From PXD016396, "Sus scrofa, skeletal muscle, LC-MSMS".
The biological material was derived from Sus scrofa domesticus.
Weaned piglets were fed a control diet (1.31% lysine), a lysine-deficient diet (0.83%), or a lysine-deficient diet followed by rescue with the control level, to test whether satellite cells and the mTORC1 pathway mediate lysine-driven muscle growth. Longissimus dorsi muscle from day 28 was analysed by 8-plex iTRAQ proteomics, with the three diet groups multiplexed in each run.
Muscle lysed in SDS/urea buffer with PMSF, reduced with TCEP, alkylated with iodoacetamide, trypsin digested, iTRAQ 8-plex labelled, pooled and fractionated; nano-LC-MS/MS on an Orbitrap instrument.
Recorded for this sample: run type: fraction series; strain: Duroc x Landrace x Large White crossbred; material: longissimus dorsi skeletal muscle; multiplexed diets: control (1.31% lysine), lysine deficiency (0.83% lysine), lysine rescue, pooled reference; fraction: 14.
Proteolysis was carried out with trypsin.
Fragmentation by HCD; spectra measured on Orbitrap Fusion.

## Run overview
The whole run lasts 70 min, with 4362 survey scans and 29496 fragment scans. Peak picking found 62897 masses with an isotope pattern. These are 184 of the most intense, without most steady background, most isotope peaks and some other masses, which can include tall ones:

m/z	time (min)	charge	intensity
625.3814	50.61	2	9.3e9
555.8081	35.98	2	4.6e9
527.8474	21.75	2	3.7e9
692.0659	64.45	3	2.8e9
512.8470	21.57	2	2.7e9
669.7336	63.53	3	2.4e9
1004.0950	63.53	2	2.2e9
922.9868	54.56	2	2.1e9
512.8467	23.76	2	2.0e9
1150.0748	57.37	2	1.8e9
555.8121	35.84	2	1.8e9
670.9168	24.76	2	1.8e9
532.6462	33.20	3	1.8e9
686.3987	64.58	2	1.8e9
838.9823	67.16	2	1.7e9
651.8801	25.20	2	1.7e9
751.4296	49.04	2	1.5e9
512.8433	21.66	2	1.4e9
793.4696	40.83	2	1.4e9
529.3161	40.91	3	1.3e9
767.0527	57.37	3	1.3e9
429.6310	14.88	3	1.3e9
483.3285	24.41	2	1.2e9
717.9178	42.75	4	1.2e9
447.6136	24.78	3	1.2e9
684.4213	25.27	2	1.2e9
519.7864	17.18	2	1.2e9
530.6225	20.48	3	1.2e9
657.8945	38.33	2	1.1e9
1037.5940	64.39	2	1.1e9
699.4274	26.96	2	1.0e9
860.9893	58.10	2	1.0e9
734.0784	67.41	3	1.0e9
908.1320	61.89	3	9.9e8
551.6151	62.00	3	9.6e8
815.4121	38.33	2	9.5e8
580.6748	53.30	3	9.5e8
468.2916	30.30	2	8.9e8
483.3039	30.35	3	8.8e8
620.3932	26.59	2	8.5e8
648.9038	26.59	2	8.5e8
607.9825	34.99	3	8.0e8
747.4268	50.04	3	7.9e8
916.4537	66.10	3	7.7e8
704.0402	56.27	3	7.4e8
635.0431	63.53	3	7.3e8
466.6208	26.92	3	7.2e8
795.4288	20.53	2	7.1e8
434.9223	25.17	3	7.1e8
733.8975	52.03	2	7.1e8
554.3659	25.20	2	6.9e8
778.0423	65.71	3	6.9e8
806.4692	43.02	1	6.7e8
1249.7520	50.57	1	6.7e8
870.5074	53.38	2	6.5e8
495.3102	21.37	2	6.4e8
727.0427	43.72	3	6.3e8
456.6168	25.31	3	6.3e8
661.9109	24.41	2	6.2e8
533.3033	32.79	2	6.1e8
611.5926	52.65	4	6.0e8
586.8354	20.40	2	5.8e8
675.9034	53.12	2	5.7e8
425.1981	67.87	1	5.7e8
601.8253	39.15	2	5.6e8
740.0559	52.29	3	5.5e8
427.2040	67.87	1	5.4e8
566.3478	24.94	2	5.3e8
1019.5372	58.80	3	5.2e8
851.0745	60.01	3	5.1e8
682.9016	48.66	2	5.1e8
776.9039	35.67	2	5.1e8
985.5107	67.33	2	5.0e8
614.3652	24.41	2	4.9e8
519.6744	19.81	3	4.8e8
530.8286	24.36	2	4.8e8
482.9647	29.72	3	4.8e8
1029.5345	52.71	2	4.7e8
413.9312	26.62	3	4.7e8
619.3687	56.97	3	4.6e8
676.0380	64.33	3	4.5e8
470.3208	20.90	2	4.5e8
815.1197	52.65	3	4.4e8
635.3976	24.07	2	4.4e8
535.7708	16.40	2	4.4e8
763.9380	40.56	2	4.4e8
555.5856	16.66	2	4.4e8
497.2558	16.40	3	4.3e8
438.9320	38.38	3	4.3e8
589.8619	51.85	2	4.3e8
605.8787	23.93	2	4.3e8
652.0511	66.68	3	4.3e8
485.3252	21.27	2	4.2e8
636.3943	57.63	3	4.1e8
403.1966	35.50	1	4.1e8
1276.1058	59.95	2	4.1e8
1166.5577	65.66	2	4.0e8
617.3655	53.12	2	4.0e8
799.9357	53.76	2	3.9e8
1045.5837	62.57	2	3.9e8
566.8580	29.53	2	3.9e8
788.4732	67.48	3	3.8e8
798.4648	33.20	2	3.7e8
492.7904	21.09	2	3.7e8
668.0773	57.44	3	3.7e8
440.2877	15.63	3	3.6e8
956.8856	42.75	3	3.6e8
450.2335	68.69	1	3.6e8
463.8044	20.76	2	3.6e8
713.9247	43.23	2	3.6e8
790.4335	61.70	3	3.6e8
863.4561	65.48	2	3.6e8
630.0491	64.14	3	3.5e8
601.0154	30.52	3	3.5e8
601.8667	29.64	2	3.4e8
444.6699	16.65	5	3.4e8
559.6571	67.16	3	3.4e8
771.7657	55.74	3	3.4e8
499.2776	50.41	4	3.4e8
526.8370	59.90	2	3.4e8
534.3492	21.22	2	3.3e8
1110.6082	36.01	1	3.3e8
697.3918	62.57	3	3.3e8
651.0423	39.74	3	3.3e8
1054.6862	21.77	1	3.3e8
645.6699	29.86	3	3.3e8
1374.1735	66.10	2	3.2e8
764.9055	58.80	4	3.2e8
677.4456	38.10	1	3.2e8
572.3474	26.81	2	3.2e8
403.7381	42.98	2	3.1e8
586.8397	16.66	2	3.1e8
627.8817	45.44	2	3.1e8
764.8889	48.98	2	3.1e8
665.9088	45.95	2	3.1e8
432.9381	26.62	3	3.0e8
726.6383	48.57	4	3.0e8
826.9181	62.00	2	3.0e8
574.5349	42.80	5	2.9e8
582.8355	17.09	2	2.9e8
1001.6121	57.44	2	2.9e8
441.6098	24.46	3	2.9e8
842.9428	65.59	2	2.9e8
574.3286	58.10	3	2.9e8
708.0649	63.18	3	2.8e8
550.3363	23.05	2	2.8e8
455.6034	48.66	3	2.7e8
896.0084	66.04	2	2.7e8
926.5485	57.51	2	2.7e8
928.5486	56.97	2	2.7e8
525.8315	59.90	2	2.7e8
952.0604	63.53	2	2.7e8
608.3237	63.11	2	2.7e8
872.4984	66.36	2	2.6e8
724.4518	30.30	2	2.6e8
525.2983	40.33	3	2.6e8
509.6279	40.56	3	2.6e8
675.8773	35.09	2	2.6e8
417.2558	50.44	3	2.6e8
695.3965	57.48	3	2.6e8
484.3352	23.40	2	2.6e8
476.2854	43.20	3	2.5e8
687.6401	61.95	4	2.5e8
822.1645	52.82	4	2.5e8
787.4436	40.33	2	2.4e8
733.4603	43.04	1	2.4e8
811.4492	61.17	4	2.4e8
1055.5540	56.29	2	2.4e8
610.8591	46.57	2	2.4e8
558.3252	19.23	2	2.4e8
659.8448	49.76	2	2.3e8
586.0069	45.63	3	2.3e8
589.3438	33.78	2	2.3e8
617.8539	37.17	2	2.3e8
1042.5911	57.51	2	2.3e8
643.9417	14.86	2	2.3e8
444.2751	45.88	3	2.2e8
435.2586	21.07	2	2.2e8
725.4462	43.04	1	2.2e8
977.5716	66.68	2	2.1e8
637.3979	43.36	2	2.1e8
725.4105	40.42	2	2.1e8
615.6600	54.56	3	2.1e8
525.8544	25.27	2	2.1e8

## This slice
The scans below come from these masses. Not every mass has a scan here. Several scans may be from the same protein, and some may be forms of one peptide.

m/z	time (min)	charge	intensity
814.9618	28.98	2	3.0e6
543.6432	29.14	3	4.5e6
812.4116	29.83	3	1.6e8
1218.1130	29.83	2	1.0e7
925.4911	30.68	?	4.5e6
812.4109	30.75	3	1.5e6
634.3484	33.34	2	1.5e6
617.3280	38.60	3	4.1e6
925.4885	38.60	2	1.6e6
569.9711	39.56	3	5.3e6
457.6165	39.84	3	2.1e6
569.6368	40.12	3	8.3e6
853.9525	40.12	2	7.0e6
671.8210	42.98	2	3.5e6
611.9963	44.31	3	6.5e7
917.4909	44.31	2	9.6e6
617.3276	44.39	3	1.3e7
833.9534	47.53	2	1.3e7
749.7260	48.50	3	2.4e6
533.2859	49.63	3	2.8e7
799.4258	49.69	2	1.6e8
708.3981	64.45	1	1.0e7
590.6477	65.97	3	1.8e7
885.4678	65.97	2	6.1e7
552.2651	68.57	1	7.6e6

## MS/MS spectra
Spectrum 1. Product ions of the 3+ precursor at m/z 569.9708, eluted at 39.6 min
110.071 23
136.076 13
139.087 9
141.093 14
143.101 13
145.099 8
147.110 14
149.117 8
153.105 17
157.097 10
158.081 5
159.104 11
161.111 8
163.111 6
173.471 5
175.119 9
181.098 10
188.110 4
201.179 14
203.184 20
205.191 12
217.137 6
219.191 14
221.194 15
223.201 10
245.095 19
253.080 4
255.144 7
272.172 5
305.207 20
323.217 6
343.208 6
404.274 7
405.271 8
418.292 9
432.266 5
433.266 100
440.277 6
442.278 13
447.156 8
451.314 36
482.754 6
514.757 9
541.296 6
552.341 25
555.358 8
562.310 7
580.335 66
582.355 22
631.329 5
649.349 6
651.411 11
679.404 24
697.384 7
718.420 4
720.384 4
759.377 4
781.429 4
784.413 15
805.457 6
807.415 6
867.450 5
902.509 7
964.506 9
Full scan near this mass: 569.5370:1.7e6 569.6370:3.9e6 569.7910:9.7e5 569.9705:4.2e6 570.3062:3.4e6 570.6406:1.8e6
Candidates: {"(itraq8)-QFVPM(ox)SDMK(itraq8) as its M+1 isotope": 0.75, "(itraq8)-QFVP(ox)MSDMK(itraq8) as its M+1 isotope": 0.25}
Annotation (top candidate):
245.095  internal-PM(ox)
405.271  a1
433.266  b1
451.314  y1
482.754  y6-CH4SO^2
514.757  y6^2
552.341  a2
580.335  b2
582.355  y2
651.411  a3
679.404  b3
697.384  y3
784.413  y4
867.450  y5-CH4SO
964.506  y6-CH4SO

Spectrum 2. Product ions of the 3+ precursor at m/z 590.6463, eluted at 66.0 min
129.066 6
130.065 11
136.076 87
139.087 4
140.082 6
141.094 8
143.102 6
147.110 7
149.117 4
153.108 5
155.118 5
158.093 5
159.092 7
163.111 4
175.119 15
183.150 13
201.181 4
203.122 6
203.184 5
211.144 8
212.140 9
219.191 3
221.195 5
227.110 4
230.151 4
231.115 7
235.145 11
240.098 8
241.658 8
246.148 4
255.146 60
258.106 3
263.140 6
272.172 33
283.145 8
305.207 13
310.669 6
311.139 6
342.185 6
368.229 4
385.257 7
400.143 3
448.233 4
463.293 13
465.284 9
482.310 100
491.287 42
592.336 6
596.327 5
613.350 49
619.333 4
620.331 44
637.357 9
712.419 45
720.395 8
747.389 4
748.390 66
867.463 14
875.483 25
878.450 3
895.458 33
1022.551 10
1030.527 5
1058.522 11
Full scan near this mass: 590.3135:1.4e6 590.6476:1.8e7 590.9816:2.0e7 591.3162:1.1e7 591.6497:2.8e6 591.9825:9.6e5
Candidates: {"(itraq8)-WEQFYVMPLPR": 0.99}
Annotation:
136.076  Y immonium
158.093  y1-NH3
159.092  W immonium
175.119  y1
183.150  internal-PL-CO
203.122  internal-VM-CO
211.144  internal-PL
231.115  internal-VM
235.145  internal-YV-CO
240.098  internal-EQ-H2O
241.658  y4^2
255.146  y2-NH3
258.106  internal-EQ
263.140  internal-YV
272.172  y2
283.145  internal-FY-CO
311.139  internal-FY
342.185  internal-MPL
368.229  y3-NH3
385.257  y3
465.284  y4-NH3
482.310  y4
592.336  a2
596.327  y5-NH3
613.350  y5
620.331  b2
712.419  y6
720.395  a3
748.390  b3
867.463  a4
875.483  y7
895.458  b4
1022.551  y8
1030.527  a5
1058.522  b5

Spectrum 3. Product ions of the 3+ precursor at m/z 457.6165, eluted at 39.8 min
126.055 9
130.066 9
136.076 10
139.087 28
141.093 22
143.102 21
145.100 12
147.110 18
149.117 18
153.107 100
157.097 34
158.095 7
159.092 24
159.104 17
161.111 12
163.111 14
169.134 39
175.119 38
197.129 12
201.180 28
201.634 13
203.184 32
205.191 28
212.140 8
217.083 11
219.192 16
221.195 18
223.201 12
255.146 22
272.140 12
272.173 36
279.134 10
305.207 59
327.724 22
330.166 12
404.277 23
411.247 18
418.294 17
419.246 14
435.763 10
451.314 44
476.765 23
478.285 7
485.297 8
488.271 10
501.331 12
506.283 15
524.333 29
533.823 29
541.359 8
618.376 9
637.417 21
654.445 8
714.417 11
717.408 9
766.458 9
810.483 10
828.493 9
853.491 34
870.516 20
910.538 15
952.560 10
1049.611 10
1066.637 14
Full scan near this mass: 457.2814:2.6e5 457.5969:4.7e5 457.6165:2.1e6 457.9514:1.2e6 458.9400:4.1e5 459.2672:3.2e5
Candidates: {"(itraq8)-PVSELIRPR": 0.99}
Annotation:
158.095  y1-NH3
175.119  y1
255.146  y2-NH3
272.173  y2
327.724  y5^2
330.166  internal-SEL
411.247  y3-NH3
435.763  y7^2
485.297  y8^2
501.331  b2
524.333  y4-NH3
541.359  y4
637.417  y5-NH3
654.445  y5
717.408  b4
766.458  y6-NH3
853.491  y7-NH3
870.516  y7
952.560  y8-NH3

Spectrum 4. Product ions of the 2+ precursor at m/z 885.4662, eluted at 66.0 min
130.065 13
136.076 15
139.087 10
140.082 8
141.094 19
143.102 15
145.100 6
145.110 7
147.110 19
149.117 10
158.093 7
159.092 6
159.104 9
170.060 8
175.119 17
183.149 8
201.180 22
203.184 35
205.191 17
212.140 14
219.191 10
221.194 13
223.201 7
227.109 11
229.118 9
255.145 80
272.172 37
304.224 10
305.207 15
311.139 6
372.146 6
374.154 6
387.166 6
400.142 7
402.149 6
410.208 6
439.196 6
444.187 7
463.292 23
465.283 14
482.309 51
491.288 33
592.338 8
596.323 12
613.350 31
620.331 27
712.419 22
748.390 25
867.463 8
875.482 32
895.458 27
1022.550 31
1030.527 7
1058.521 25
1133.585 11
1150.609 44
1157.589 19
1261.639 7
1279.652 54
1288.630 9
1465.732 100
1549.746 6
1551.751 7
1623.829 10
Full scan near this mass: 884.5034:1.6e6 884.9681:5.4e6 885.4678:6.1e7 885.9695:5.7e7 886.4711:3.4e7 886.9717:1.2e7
Same neutral mass as scan 2, in a different charge state and at about the same time. The peaks in common include that scan's b5, y1, y2, y4, y5, y6, y7 and y8.
Candidates: {"(itraq8)-WEQFYVMPLPR": 0.99}
Annotation:
136.076  Y immonium
158.093  y1-NH3
159.092  W immonium
175.119  y1
255.145  y2-NH3
272.172  y2
311.139  internal-FY
410.208  internal-FYV
439.196  internal-QFY
463.292  a1
465.283  y4-NH3
482.309  y4
491.288  b1
592.338  a2
596.323  y5-NH3
613.350  y5
620.331  b2
712.419  y6
748.390  b3
867.463  a4
875.482  y7
895.458  b4
1022.550  y8
1030.527  a5
1058.521  b5
1133.585  y9-NH3
1150.609  y9
1157.589  b6
1261.639  y10-H2O
1279.652  y10
1288.630  b7

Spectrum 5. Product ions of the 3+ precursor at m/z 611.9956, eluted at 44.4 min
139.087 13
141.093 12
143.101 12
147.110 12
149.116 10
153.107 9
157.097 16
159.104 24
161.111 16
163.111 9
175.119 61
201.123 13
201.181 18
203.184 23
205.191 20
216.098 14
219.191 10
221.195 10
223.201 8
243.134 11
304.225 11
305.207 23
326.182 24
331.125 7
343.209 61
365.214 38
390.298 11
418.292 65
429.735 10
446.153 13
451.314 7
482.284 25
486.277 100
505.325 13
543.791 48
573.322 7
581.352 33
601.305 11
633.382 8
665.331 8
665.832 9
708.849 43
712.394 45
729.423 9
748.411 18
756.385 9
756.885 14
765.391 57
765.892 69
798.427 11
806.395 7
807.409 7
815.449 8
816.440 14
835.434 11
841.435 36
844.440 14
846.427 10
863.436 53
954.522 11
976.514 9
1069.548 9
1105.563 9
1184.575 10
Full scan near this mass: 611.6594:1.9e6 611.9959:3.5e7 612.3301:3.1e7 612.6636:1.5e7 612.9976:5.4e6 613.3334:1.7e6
Candidates: {"(itraq8)-LSQDDLEMVRPAR": 0.99}
Annotation:
175.119  y1
216.098  internal-SQ
243.134  internal-LE
326.182  y3-NH3
331.125  internal-SQD
343.209  y3
365.214  y6^2
390.298  a1
418.292  b1
429.735  y7^2
446.153  internal-SQDD
482.284  y4-NH3
486.277  y8^2
505.325  b2
543.791  y9^2
581.352  y5-NH3
601.305  y10^2
633.382  b3
665.331  y11^2
665.832  y11^2 isotope
708.849  y12^2
712.394  y6-NH3
729.423  y6
748.411  b4
841.435  y7-NH3
846.427  b5-NH3
863.436  b5
954.522  y8-NH3
976.514  b6
1069.548  y9-NH3
1105.563  b7
1184.575  y10-NH3

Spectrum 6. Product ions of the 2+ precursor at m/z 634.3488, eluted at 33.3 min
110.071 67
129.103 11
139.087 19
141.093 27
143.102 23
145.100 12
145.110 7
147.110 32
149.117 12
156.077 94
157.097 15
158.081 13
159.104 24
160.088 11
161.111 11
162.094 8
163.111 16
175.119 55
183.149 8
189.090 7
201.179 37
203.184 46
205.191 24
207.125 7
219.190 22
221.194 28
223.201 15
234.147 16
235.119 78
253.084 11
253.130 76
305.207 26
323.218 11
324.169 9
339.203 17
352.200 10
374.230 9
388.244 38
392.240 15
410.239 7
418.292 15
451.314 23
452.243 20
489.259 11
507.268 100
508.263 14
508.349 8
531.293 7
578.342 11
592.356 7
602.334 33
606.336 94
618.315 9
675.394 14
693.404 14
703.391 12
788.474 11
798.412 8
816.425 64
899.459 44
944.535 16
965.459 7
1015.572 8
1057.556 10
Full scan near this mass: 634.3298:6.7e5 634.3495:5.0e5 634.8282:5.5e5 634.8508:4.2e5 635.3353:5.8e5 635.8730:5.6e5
Candidates: {"(itraq8)-SDVPIQAPH": 0.99}
Annotation:
110.071  H immonium
156.077  y1
235.119  y2-H2O
253.130  y2
324.169  y3
339.203  internal-PIQ
392.240  b1
410.239  internal-PIQA
489.259  b2-H2O
507.268  b2
578.342  a3
606.336  b3
675.394  a4
703.391  b4
944.535  b6
1015.572  b7

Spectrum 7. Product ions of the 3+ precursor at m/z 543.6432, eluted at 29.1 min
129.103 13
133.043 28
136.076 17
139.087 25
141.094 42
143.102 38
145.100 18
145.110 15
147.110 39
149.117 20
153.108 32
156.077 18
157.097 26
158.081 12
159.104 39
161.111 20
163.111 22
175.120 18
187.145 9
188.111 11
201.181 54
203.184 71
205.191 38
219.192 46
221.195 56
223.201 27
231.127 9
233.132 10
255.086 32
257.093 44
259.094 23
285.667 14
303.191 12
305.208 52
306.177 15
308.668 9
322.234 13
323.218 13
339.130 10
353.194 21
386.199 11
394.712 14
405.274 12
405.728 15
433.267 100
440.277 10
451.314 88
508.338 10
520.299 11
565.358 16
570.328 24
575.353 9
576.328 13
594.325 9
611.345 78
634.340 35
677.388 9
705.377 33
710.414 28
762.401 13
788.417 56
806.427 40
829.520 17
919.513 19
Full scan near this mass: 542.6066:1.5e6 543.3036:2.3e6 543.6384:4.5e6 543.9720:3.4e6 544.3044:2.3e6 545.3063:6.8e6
Candidates: {"(itraq8)-QSNATLVC(cam)K(itraq8)": 0.99}
Annotation:
133.043  C(cam) immonium
305.208  intact tag
306.177  y2^2
405.274  a1
433.267  b1
451.314  y1
520.299  b2
594.325  y2-NH3
611.345  y2
634.340  b3
677.388  a4
705.377  b4
710.414  y3
788.417  b5-H2O
806.427  b5
919.513  b6

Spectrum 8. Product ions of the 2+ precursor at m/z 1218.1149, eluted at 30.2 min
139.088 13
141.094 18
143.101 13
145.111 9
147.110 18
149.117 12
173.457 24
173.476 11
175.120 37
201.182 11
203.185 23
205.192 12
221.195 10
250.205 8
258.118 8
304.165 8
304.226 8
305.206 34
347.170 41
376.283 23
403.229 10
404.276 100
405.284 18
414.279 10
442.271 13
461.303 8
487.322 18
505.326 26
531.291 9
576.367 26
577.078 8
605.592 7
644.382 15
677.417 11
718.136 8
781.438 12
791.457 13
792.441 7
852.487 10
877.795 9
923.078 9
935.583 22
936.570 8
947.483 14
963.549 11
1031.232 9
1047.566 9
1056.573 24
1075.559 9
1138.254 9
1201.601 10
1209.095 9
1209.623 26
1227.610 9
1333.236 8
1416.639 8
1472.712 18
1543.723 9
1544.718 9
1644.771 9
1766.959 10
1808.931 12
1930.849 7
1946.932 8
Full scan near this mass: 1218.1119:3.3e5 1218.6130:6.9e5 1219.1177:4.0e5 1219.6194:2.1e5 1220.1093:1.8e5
Candidates: {"(itraq8)-VTATNTAGSTSC(cam)QAHLQVER": 0.99}
Annotation:
175.120  y1
304.165  y2
376.283  a1
403.229  y3
404.276  b1
487.322  b2-H2O
505.326  b2
531.291  y4
576.367  b3
644.382  y5
677.417  b4
781.438  y6
791.457  b5
963.549  b7
1209.095  precursor-H2O^2
1209.623  precursor-NH3^2
1227.610  y10
1472.712  y13
1543.723  y14
1544.718  y14 isotope
1644.771  y15

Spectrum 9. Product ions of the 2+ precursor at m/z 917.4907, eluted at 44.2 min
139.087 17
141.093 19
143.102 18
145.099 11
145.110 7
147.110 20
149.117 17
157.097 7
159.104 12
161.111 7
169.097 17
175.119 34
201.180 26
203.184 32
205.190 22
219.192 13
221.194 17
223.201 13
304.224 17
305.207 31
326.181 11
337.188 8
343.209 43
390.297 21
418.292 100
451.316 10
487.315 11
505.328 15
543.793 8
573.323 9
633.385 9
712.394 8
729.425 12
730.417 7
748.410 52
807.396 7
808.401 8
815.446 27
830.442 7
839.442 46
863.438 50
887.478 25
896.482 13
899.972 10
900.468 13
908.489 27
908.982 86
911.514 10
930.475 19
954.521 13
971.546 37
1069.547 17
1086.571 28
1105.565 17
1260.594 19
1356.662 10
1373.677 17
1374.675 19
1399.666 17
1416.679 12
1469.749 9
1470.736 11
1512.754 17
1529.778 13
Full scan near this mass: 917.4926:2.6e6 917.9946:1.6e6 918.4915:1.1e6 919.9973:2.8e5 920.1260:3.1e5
The same neutral mass as scan 5, at another charge and at about the same time. The peaks in common include that scan's b3, b4, b5, b7, y1, y3, y6 and y9^2.
Candidates: {"(itraq8)-LSQDDLEMVRPAR": 0.99}
Annotation:
169.097  internal-PA
175.119  y1
326.181  y3-NH3
343.209  y3
390.297  a1
418.292  b1
487.315  b2-H2O
505.328  b2
543.793  y9^2
633.385  b3
712.394  y6-NH3
729.425  y6
730.417  b4-H2O
748.410  b4
830.442  b12^2
863.438  b5
908.489  precursor-H2O^2
908.982  precursor-NH3^2
954.521  y8-NH3
971.546  y8
1069.547  y9-NH3
1086.571  y9
1105.565  b7
1399.666  y12-NH3
1416.679  y12

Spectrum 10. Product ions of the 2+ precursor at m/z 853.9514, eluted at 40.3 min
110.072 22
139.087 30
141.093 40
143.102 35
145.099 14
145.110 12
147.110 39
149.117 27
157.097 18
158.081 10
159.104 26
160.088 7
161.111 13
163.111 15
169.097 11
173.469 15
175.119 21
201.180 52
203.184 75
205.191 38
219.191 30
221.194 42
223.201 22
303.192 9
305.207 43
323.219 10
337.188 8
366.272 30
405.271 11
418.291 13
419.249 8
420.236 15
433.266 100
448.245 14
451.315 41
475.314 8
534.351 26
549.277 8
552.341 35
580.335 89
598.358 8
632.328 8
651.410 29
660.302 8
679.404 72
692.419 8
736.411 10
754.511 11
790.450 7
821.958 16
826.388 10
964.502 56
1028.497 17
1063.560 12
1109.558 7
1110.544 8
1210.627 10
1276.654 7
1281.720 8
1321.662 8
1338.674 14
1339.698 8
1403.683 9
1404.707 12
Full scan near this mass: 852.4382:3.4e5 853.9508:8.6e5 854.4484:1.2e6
Candidates: {"(itraq8)-QFVPMSDM(ox)K(itraq8)": 0.85, "(itraq8)-QFVPM(ox)SDMK(itraq8)": 0.10}
Annotation (top candidate):
405.271  a1
433.266  b1
451.315  y1
534.351  y2-CH4SO
552.341  a2
580.335  b2
651.410  a3
679.404  b3
736.411  y4-CH4SO
964.502  y6-CH4SO
1028.497  y6
1109.558  b7
1110.544  y7-NH3

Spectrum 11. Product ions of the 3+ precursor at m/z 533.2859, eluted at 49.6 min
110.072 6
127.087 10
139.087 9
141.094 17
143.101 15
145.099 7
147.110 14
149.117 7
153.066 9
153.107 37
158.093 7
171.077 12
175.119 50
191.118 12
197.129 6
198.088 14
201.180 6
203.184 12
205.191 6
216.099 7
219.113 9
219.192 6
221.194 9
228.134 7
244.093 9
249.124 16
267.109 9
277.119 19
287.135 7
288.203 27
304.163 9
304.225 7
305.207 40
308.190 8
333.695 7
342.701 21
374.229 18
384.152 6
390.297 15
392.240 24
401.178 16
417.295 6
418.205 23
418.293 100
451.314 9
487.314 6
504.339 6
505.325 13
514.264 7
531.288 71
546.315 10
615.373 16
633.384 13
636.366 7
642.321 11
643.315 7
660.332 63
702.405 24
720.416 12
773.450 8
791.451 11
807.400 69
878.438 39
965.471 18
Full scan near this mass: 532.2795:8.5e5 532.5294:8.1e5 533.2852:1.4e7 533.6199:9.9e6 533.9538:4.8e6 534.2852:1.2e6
Candidates: {"(itraq8)-INTSAFELNER": 0.99}
Annotation:
158.093  y1-NH3
175.119  y1
191.118  internal-AF-CO
198.088  internal-NT-H2O
216.099  internal-NT
219.113  internal-AF
228.134  internal-LN
244.093  internal-NE
249.124  internal-FE-CO
277.119  internal-FE
287.135  y2-NH3
304.163  y2
390.297  a1
401.178  y3-NH3
418.205  y3
418.293  b1
504.339  a2
514.264  y4-NH3
531.288  y4
615.373  b3-H2O
633.384  b3
642.321  y5-H2O
660.332  y5
702.405  b4-H2O
720.416  b4
773.450  b5-H2O
791.451  b5
807.400  y6
878.438  y7
965.471  y8

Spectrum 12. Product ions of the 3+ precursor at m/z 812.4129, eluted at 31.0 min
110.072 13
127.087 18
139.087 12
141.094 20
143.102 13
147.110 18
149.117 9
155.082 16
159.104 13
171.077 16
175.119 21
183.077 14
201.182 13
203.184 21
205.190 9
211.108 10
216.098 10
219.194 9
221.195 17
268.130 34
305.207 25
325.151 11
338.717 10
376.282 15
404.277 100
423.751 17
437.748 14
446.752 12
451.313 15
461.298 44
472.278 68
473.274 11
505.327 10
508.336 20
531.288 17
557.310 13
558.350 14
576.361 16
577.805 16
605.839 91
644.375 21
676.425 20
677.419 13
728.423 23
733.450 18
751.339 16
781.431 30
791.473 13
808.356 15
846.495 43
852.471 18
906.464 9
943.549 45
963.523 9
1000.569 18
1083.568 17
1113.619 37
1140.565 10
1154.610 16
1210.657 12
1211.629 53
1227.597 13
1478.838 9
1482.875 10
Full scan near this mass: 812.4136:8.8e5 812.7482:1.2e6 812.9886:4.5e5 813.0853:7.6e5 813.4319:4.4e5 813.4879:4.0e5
The same neutral mass as scan 8, in a different charge state. Recurring here: scan 8's b2, b3, b4, y1, y4, y5, y6 and y10.
Candidates: {"(itraq8)-VTATNTAGSTSC(cam)QAHLQVER": 0.99}
Annotation:
110.072  H immonium
175.119  y1
216.098  internal-AGS
376.282  a1
404.277  b1
505.327  b2
531.288  y4
558.350  b3-H2O
576.361  b3
644.375  y5
677.419  b4
781.431  y6
852.471  y7
963.523  b7
1140.565  y9
1227.597  y10

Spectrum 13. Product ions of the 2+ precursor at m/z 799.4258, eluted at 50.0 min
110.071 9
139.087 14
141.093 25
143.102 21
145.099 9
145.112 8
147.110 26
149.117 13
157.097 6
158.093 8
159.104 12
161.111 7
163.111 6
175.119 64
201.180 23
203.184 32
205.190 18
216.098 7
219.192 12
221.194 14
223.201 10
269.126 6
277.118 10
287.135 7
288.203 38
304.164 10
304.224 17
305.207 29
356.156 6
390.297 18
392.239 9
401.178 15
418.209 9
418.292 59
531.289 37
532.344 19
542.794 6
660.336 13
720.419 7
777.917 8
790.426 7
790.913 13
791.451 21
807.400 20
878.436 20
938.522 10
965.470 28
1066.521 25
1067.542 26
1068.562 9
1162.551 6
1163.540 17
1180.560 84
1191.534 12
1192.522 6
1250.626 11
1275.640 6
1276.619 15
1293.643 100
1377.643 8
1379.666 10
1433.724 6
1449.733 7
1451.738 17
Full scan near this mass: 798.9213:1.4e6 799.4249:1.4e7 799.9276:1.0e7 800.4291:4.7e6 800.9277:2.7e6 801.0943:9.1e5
The same neutral mass as scan 11, at another charge and at about the same time. Recurring here: that scan's y1, y2, y3, y4, y5, y6, y7 and y8.
Candidates: {"(itraq8)-INTSAFELNER": 0.99}
Annotation:
158.093  y1-NH3
175.119  y1
216.098  internal-NT
277.118  internal-FE
287.135  y2-NH3
304.164  y2
390.297  a1
401.178  y3-NH3
418.209  y3
418.292  b1
531.289  y4
532.344  b2
660.336  y5
720.419  b4
790.426  precursor-H2O^2
790.913  precursor-NH3^2
791.451  b5
807.400  y6
878.436  y7
938.522  b6
965.470  y8
1066.521  y9
1162.551  y10-H2O
1163.540  y10-NH3
1180.560  y10

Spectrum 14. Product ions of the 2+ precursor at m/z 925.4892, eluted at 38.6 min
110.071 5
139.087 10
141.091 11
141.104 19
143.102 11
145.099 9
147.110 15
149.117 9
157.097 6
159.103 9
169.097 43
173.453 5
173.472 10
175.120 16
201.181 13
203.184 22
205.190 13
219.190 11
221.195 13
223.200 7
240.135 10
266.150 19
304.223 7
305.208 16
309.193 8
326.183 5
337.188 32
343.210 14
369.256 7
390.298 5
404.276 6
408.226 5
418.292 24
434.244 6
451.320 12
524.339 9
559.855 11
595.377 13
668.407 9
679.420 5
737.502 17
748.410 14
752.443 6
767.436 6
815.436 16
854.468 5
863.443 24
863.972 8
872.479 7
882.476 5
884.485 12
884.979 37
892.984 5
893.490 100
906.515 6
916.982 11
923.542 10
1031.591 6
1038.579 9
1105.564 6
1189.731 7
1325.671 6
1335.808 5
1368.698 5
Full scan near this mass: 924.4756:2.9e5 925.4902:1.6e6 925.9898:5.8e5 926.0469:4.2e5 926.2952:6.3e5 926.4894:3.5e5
Relative to scan 9, the neutral mass is about 16.00 Da heavier. The peaks in common include that scan's b1, b4, b5, b7, y1 and y3.
Candidates: {"(itraq8)-LSQDDLEM(ox)VRPAR": 0.90}
Annotation:
175.120  y1
326.183  y3-NH3
343.210  y3
390.298  a1
418.292  b1
748.410  b4
863.443  b5
893.490  precursor-CH4SO^2
916.982  precursor-NH3^2
923.542  y8-CH4SO
1105.564  b7

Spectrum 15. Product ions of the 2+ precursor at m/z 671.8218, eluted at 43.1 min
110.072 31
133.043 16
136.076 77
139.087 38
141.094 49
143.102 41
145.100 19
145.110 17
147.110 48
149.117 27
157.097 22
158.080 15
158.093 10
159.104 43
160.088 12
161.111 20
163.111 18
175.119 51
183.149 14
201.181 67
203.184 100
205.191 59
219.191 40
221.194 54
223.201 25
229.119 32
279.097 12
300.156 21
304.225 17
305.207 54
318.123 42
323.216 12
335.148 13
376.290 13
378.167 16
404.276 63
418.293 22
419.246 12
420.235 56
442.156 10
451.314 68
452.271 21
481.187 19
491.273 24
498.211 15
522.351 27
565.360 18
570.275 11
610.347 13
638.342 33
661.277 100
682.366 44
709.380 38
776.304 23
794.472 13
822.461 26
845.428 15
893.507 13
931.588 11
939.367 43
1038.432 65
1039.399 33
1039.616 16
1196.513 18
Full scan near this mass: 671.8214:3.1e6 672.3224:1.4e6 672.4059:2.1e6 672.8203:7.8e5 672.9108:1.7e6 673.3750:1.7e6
Candidates: {"(itraq8)-VYDYYC(cam)R": 0.99}
Annotation:
133.043  C(cam) immonium
136.076  Y immonium
158.093  y1-NH3
175.119  y1
318.123  y2-NH3
335.148  y2
376.290  a1
404.276  b1
481.187  y3-NH3
498.211  y3
661.277  y4
682.366  b3
776.304  y5
845.428  b4
939.367  y6

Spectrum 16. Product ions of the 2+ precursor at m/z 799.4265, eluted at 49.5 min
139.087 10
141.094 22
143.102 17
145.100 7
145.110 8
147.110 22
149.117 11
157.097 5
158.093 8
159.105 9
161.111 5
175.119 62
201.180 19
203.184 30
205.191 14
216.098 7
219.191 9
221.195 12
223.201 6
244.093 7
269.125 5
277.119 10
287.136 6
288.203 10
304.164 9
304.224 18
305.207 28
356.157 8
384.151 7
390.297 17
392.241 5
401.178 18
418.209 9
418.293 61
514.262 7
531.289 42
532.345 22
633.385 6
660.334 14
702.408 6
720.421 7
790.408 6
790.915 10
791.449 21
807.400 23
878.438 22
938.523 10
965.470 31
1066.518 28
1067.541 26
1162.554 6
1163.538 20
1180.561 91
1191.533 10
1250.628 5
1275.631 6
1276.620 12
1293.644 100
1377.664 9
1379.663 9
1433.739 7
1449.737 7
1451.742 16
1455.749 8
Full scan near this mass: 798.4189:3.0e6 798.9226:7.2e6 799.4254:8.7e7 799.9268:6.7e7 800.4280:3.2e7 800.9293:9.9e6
Same precursor as scan 13 and at about the same time. Recurring here: that scan's y3, y4, y5, y6, y7, y8, y9 and y10.
Candidates: {"(itraq8)-INTSAFELNER": 0.99}
Annotation:
158.093  y1-NH3
175.119  y1
216.098  internal-NT
244.093  internal-NE
277.119  internal-FE
287.136  y2-NH3
304.164  y2
390.297  a1
401.178  y3-NH3
418.209  y3
418.293  b1
514.262  y4-NH3
531.289  y4
532.345  b2
633.385  b3
660.334  y5
702.408  b4-H2O
720.421  b4
790.915  precursor-NH3^2
791.449  b5
807.400  y6
878.438  y7
938.523  b6
965.470  y8
1066.518  y9
1162.554  y10-H2O
1163.538  y10-NH3
1180.561  y10

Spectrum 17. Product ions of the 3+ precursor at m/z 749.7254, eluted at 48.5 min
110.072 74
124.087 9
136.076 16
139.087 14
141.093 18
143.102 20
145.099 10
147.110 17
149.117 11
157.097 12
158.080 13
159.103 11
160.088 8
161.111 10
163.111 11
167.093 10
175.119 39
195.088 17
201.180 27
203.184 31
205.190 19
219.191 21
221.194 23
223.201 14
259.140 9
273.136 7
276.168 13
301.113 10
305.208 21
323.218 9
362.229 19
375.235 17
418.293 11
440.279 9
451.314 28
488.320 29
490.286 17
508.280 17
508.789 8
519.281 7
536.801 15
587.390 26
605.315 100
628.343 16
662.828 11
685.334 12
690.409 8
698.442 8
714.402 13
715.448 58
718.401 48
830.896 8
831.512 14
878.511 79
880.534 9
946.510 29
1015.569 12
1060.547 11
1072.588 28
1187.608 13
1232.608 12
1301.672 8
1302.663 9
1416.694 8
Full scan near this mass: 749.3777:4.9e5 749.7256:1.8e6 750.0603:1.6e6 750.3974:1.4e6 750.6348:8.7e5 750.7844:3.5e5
Candidates: {"(itraq8)-GQDLIDNN(deam)GHYQVIVTR": 0.99}
Annotation:
110.072  H immonium
136.076  Y immonium
167.093  internal-GH-CO
175.119  y1
195.088  internal-GH
259.140  y2-NH3
276.168  y2
362.229  b1
375.235  y3
488.320  y4
490.286  b2
508.280  y8^2
536.801  y9^2
587.390  y5
605.315  b3
685.334  b10^2
690.409  a4
715.448  y6
718.401  b4
830.896  b12^2
878.511  y7
946.510  b6
1015.569  y8
1060.547  b7
1072.588  y9
1187.608  y10
1232.608  b9
1301.672  y11
1416.694  y12

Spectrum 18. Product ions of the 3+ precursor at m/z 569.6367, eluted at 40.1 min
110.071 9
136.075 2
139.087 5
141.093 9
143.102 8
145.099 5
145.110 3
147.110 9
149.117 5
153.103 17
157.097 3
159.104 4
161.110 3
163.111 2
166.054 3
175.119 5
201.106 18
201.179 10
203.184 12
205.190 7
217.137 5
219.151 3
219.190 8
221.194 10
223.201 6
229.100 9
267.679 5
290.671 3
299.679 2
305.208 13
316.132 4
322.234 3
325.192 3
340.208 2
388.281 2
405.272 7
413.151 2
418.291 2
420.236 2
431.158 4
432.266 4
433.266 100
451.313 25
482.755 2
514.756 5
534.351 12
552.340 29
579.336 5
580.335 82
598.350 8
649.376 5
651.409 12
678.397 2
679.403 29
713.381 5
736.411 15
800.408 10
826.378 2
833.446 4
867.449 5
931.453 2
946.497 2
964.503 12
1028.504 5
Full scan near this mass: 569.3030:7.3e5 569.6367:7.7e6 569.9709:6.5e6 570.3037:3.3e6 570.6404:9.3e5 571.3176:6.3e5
Same neutral mass as scan 10, in a different charge state and at about the same time. Shared peaks include scan 10's b1, b2, b3, y1 and y6.
Candidates: {"(itraq8)-QFVPMSDM(ox)K(itraq8)": 0.99}
Annotation:
201.106  internal-PM-CO
229.100  internal-PM
267.679  y2-CH4SO^2
299.679  y2^2
316.132  internal-PMS
405.272  a1
431.158  internal-PMSD
433.266  b1
451.313  y1
482.755  y6-CH4SO^2
514.756  y6^2
534.351  y2-CH4SO
552.340  a2
580.335  b2
598.350  y2
649.376  y3-CH4SO
651.409  a3
679.403  b3
713.381  y3
736.411  y4-CH4SO
800.408  y4
867.449  y5-CH4SO
931.453  y5
964.503  y6-CH4SO
1028.504  y6

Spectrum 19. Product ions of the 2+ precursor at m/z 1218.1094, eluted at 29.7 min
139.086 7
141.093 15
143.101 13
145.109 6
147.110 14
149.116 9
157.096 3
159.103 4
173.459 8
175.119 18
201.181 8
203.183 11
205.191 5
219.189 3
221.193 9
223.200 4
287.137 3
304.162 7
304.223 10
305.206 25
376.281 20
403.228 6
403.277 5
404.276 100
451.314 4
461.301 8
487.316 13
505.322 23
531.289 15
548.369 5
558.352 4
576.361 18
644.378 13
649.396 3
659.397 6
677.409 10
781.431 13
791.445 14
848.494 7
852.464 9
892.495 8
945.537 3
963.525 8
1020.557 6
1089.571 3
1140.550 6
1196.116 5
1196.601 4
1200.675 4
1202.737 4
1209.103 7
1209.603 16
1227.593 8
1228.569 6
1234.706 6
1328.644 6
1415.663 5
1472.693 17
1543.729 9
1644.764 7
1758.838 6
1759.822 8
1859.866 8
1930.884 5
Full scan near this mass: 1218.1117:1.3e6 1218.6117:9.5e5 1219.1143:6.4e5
The same precursor as scan 8 and at about the same time. Shared peaks include scan 8's y3, y4, y5, y6, y10, y13, y14 and y15.
Candidates: {"(itraq8)-VTATNTAGSTSC(cam)QAHLQVER": 0.99}
Annotation:
175.119  y1
287.137  y2-NH3
304.162  y2
376.281  a1
403.228  y3
404.276  b1
487.316  b2-H2O
505.322  b2
531.289  y4
548.369  a3
558.352  b3-H2O
576.361  b3
644.378  y5
659.397  b4-H2O
677.409  b4
781.431  y6
791.445  b5
852.464  y7
892.495  b6
945.537  b7-H2O
963.525  b7
1020.557  b8
1089.571  b9-H2O
1140.550  y9
1209.103  precursor-H2O^2
1209.603  precursor-NH3^2
1227.593  y10
1328.644  y11
1415.663  y12
1472.693  y13
1543.729  y14
1644.764  y15
1758.838  y16
1859.866  y17
1930.884  y18

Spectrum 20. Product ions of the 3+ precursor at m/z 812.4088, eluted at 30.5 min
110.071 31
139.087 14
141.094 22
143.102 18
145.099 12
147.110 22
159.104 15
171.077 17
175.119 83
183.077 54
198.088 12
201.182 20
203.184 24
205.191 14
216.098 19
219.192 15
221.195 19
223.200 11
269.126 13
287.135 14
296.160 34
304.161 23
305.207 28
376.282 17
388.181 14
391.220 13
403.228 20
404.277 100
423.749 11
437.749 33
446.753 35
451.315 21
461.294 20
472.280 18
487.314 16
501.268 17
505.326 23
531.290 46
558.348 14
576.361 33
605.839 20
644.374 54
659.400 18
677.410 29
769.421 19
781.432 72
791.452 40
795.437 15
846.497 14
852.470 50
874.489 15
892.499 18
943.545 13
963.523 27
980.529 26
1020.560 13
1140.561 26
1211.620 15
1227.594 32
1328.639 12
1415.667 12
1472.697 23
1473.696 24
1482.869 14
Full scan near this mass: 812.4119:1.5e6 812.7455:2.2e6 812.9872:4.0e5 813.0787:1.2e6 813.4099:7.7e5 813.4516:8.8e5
The same neutral mass as scan 19, in a different charge state. Shared peaks include scan 19's y5, y6, y7, y9, y10, y11, y12 and y13.
Candidates: {"(itraq8)-VTATNTAGSTSC(cam)QAHLQVER": 0.99}
Annotation:
110.071  H immonium
175.119  y1
198.088  internal-TN-H2O
216.098  internal-TN
287.135  y2-NH3
304.161  y2
376.282  a1
388.181  internal-TATN
391.220  y6^2
403.228  y3
404.277  b1
487.314  b2-H2O
505.326  b2
531.290  y4
558.348  b3-H2O
576.361  b3
644.374  y5
659.400  b4-H2O
677.410  b4
781.432  y6
791.452  b5
852.470  y7
874.489  b6-H2O
892.499  b6
980.529  y8
1020.560  b8
1140.561  y9
1227.594  y10
1328.639  y11
1415.667  y12
1472.697  y13
1473.696  y13 isotope

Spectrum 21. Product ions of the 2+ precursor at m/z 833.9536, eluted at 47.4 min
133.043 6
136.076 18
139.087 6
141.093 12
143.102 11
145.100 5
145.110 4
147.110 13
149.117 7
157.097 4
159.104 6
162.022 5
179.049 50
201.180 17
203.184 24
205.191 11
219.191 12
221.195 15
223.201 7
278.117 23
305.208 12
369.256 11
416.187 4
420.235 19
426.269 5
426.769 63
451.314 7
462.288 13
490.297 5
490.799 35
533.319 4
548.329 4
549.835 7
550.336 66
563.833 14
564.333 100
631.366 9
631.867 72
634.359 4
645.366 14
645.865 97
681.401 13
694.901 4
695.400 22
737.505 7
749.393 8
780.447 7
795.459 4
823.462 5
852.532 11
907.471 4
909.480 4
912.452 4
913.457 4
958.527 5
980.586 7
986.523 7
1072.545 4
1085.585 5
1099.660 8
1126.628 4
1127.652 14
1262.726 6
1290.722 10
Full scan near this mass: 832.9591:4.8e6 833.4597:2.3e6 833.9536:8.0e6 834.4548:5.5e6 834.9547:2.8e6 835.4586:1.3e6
Candidates: {"(itraq8)-K(itraq8)DAGFYVVC(cam)": 0.99}
Annotation:
133.043  C(cam) immonium
136.076  Y immonium
179.049  y1
278.117  y2
490.799  b4^2
564.333  b5^2
645.865  b6^2
695.400  b7^2
737.505  b1
852.532  b2
980.586  b4
1099.660  a5
1127.652  b5
1262.726  a6
1290.722  b6

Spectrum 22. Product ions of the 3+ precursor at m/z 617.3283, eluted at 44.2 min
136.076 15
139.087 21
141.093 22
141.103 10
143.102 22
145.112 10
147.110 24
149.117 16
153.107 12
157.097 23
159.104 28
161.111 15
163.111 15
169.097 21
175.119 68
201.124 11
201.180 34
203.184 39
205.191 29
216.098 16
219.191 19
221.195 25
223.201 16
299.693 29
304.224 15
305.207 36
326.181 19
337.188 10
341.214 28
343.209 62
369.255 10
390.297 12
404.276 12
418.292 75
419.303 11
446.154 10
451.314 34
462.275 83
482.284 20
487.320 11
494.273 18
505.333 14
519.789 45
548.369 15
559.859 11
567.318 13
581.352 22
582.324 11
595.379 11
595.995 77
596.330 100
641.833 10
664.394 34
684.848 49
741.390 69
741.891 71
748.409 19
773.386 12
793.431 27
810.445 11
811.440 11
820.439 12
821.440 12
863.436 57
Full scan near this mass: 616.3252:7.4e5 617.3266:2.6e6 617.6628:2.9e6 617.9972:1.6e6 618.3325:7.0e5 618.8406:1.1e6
The same neutral mass as scan 14, in a different charge state, but 6 min later. Recurring here: that scan's b1, b4, b5, y1 and y3.
Candidates: {"(itraq8)-LSQDDLEM(ox)VRPAR": 0.99}
Annotation:
175.119  y1
299.693  y5^2
326.181  y3-NH3
343.209  y3
390.297  a1
418.292  b1
446.154  internal-SQDD
462.275  y8-CH4SO^2
482.284  y4-NH3
487.320  b2-H2O
494.273  y8^2
505.333  b2
581.352  y5-NH3
595.995  precursor-CH4SO^3
596.330  precursor-CH4SO^3 isotope
748.409  b4
863.436  b5

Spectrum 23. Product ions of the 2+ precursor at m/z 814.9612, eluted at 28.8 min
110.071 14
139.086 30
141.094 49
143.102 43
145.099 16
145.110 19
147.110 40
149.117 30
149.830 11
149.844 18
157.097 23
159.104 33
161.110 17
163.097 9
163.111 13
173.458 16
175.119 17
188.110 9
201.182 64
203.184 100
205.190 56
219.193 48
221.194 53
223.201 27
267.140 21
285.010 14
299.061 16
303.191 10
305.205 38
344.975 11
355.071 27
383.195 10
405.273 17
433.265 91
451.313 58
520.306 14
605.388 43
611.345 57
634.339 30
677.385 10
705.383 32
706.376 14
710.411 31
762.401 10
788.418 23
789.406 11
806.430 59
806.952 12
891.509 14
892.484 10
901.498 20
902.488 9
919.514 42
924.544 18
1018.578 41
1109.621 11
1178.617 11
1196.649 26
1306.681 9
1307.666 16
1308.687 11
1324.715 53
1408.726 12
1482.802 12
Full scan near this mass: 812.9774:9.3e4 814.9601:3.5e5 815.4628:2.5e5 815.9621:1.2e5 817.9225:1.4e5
Same neutral mass as scan 7, in a different charge state and at about the same time. The peaks in common include scan 7's b2, b3, b4, b5, b6, y1, y2 and y3.
Candidates: {"(itraq8)-QSNATLVC(cam)K(itraq8)": 0.99}
Annotation:
405.273  a1
433.265  b1
451.313  y1
520.306  b2
611.345  y2
634.339  b3
677.385  a4
705.383  b4
710.411  y3
788.418  b5-H2O
789.406  b5-NH3
806.430  b5
891.509  a6
901.498  b6-H2O
902.488  b6-NH3
919.514  b6
924.544  y5
1018.578  b7
1109.621  y7
1178.617  b8
1196.649  y8

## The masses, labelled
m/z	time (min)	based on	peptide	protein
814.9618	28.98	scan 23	(itraq8)-QSNATLVC(cam)K(itraq8)	Titin (A0A480SN35)
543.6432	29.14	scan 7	(itraq8)-QSNATLVC(cam)K(itraq8)	Titin (A0A480SN35)
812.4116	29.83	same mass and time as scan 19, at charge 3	(itraq8)-VTATNTAGSTSC(cam)QAHLQVER	Titin (A0A480SN35)
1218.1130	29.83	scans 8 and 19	(itraq8)-VTATNTAGSTSC(cam)QAHLQVER	Titin (A0A480SN35)
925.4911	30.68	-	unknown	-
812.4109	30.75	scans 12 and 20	(itraq8)-VTATNTAGSTSC(cam)QAHLQVER	Titin (A0A480SN35)
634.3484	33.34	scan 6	(itraq8)-SDVPIQAPH	Titin (A0A480SN35)
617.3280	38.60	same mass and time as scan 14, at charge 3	(itraq8)-LSQDDLEM(ox)VRPAR	Titin (A0A480SN35)
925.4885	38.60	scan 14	(itraq8)-LSQDDLEM(ox)VRPAR	Titin (A0A480SN35)
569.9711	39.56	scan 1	(itraq8)-QFVPM(ox)SDMK(itraq8) as its M+1 isotope (site uncertain)	Titin (A0A480SN35)
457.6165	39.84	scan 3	(itraq8)-PVSELIRPR	Titin (A0A480SN35)
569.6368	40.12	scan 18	(itraq8)-QFVPMSDM(ox)K(itraq8)	Titin (A0A480SN35)
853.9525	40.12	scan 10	(itraq8)-QFVPMSDM(ox)K(itraq8) (site uncertain)	Titin (A0A480SN35)
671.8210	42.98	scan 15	(itraq8)-VYDYYC(cam)R	Titin (A0A480SN35)
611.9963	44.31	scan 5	(itraq8)-LSQDDLEMVRPAR	Titin (A0A480SN35)
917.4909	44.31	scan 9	(itraq8)-LSQDDLEMVRPAR	Titin (A0A480SN35)
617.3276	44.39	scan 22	(itraq8)-LSQDDLEM(ox)VRPAR	Titin (A0A480SN35)
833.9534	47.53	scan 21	(itraq8)-K(itraq8)DAGFYVVC(cam)	Titin (A0A480SN35)
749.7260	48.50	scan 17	(itraq8)-GQDLIDNN(deam)GHYQVIVTR	Titin (A0A480SN35)
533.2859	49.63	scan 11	(itraq8)-INTSAFELNER	Titin (A0A480SN35)
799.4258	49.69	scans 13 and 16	(itraq8)-INTSAFELNER	Titin (A0A480SN35)
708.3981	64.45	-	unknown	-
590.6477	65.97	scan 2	(itraq8)-WEQFYVMPLPR	Titin (A0A480SN35)
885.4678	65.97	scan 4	(itraq8)-WEQFYVMPLPR	Titin (A0A480SN35)
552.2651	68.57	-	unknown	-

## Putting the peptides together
- Scans 1, 2, 3, 4, 5, 6, 7, 8, 9, 10, 11, 12, 13, 14, 15, 16, 17, 18, 19, 20, 21, 22 and 23: 11 peptides of Titin (A0A480SN35). These scans cover residues 25696-25704, 25717-25725, 25839-25855, 25869-25877, 26111-26121, 26439-26445, 26643-26662, 26768-26776, 26807-26817, 26831-26843 and 27060-27068 of its 28113 residues.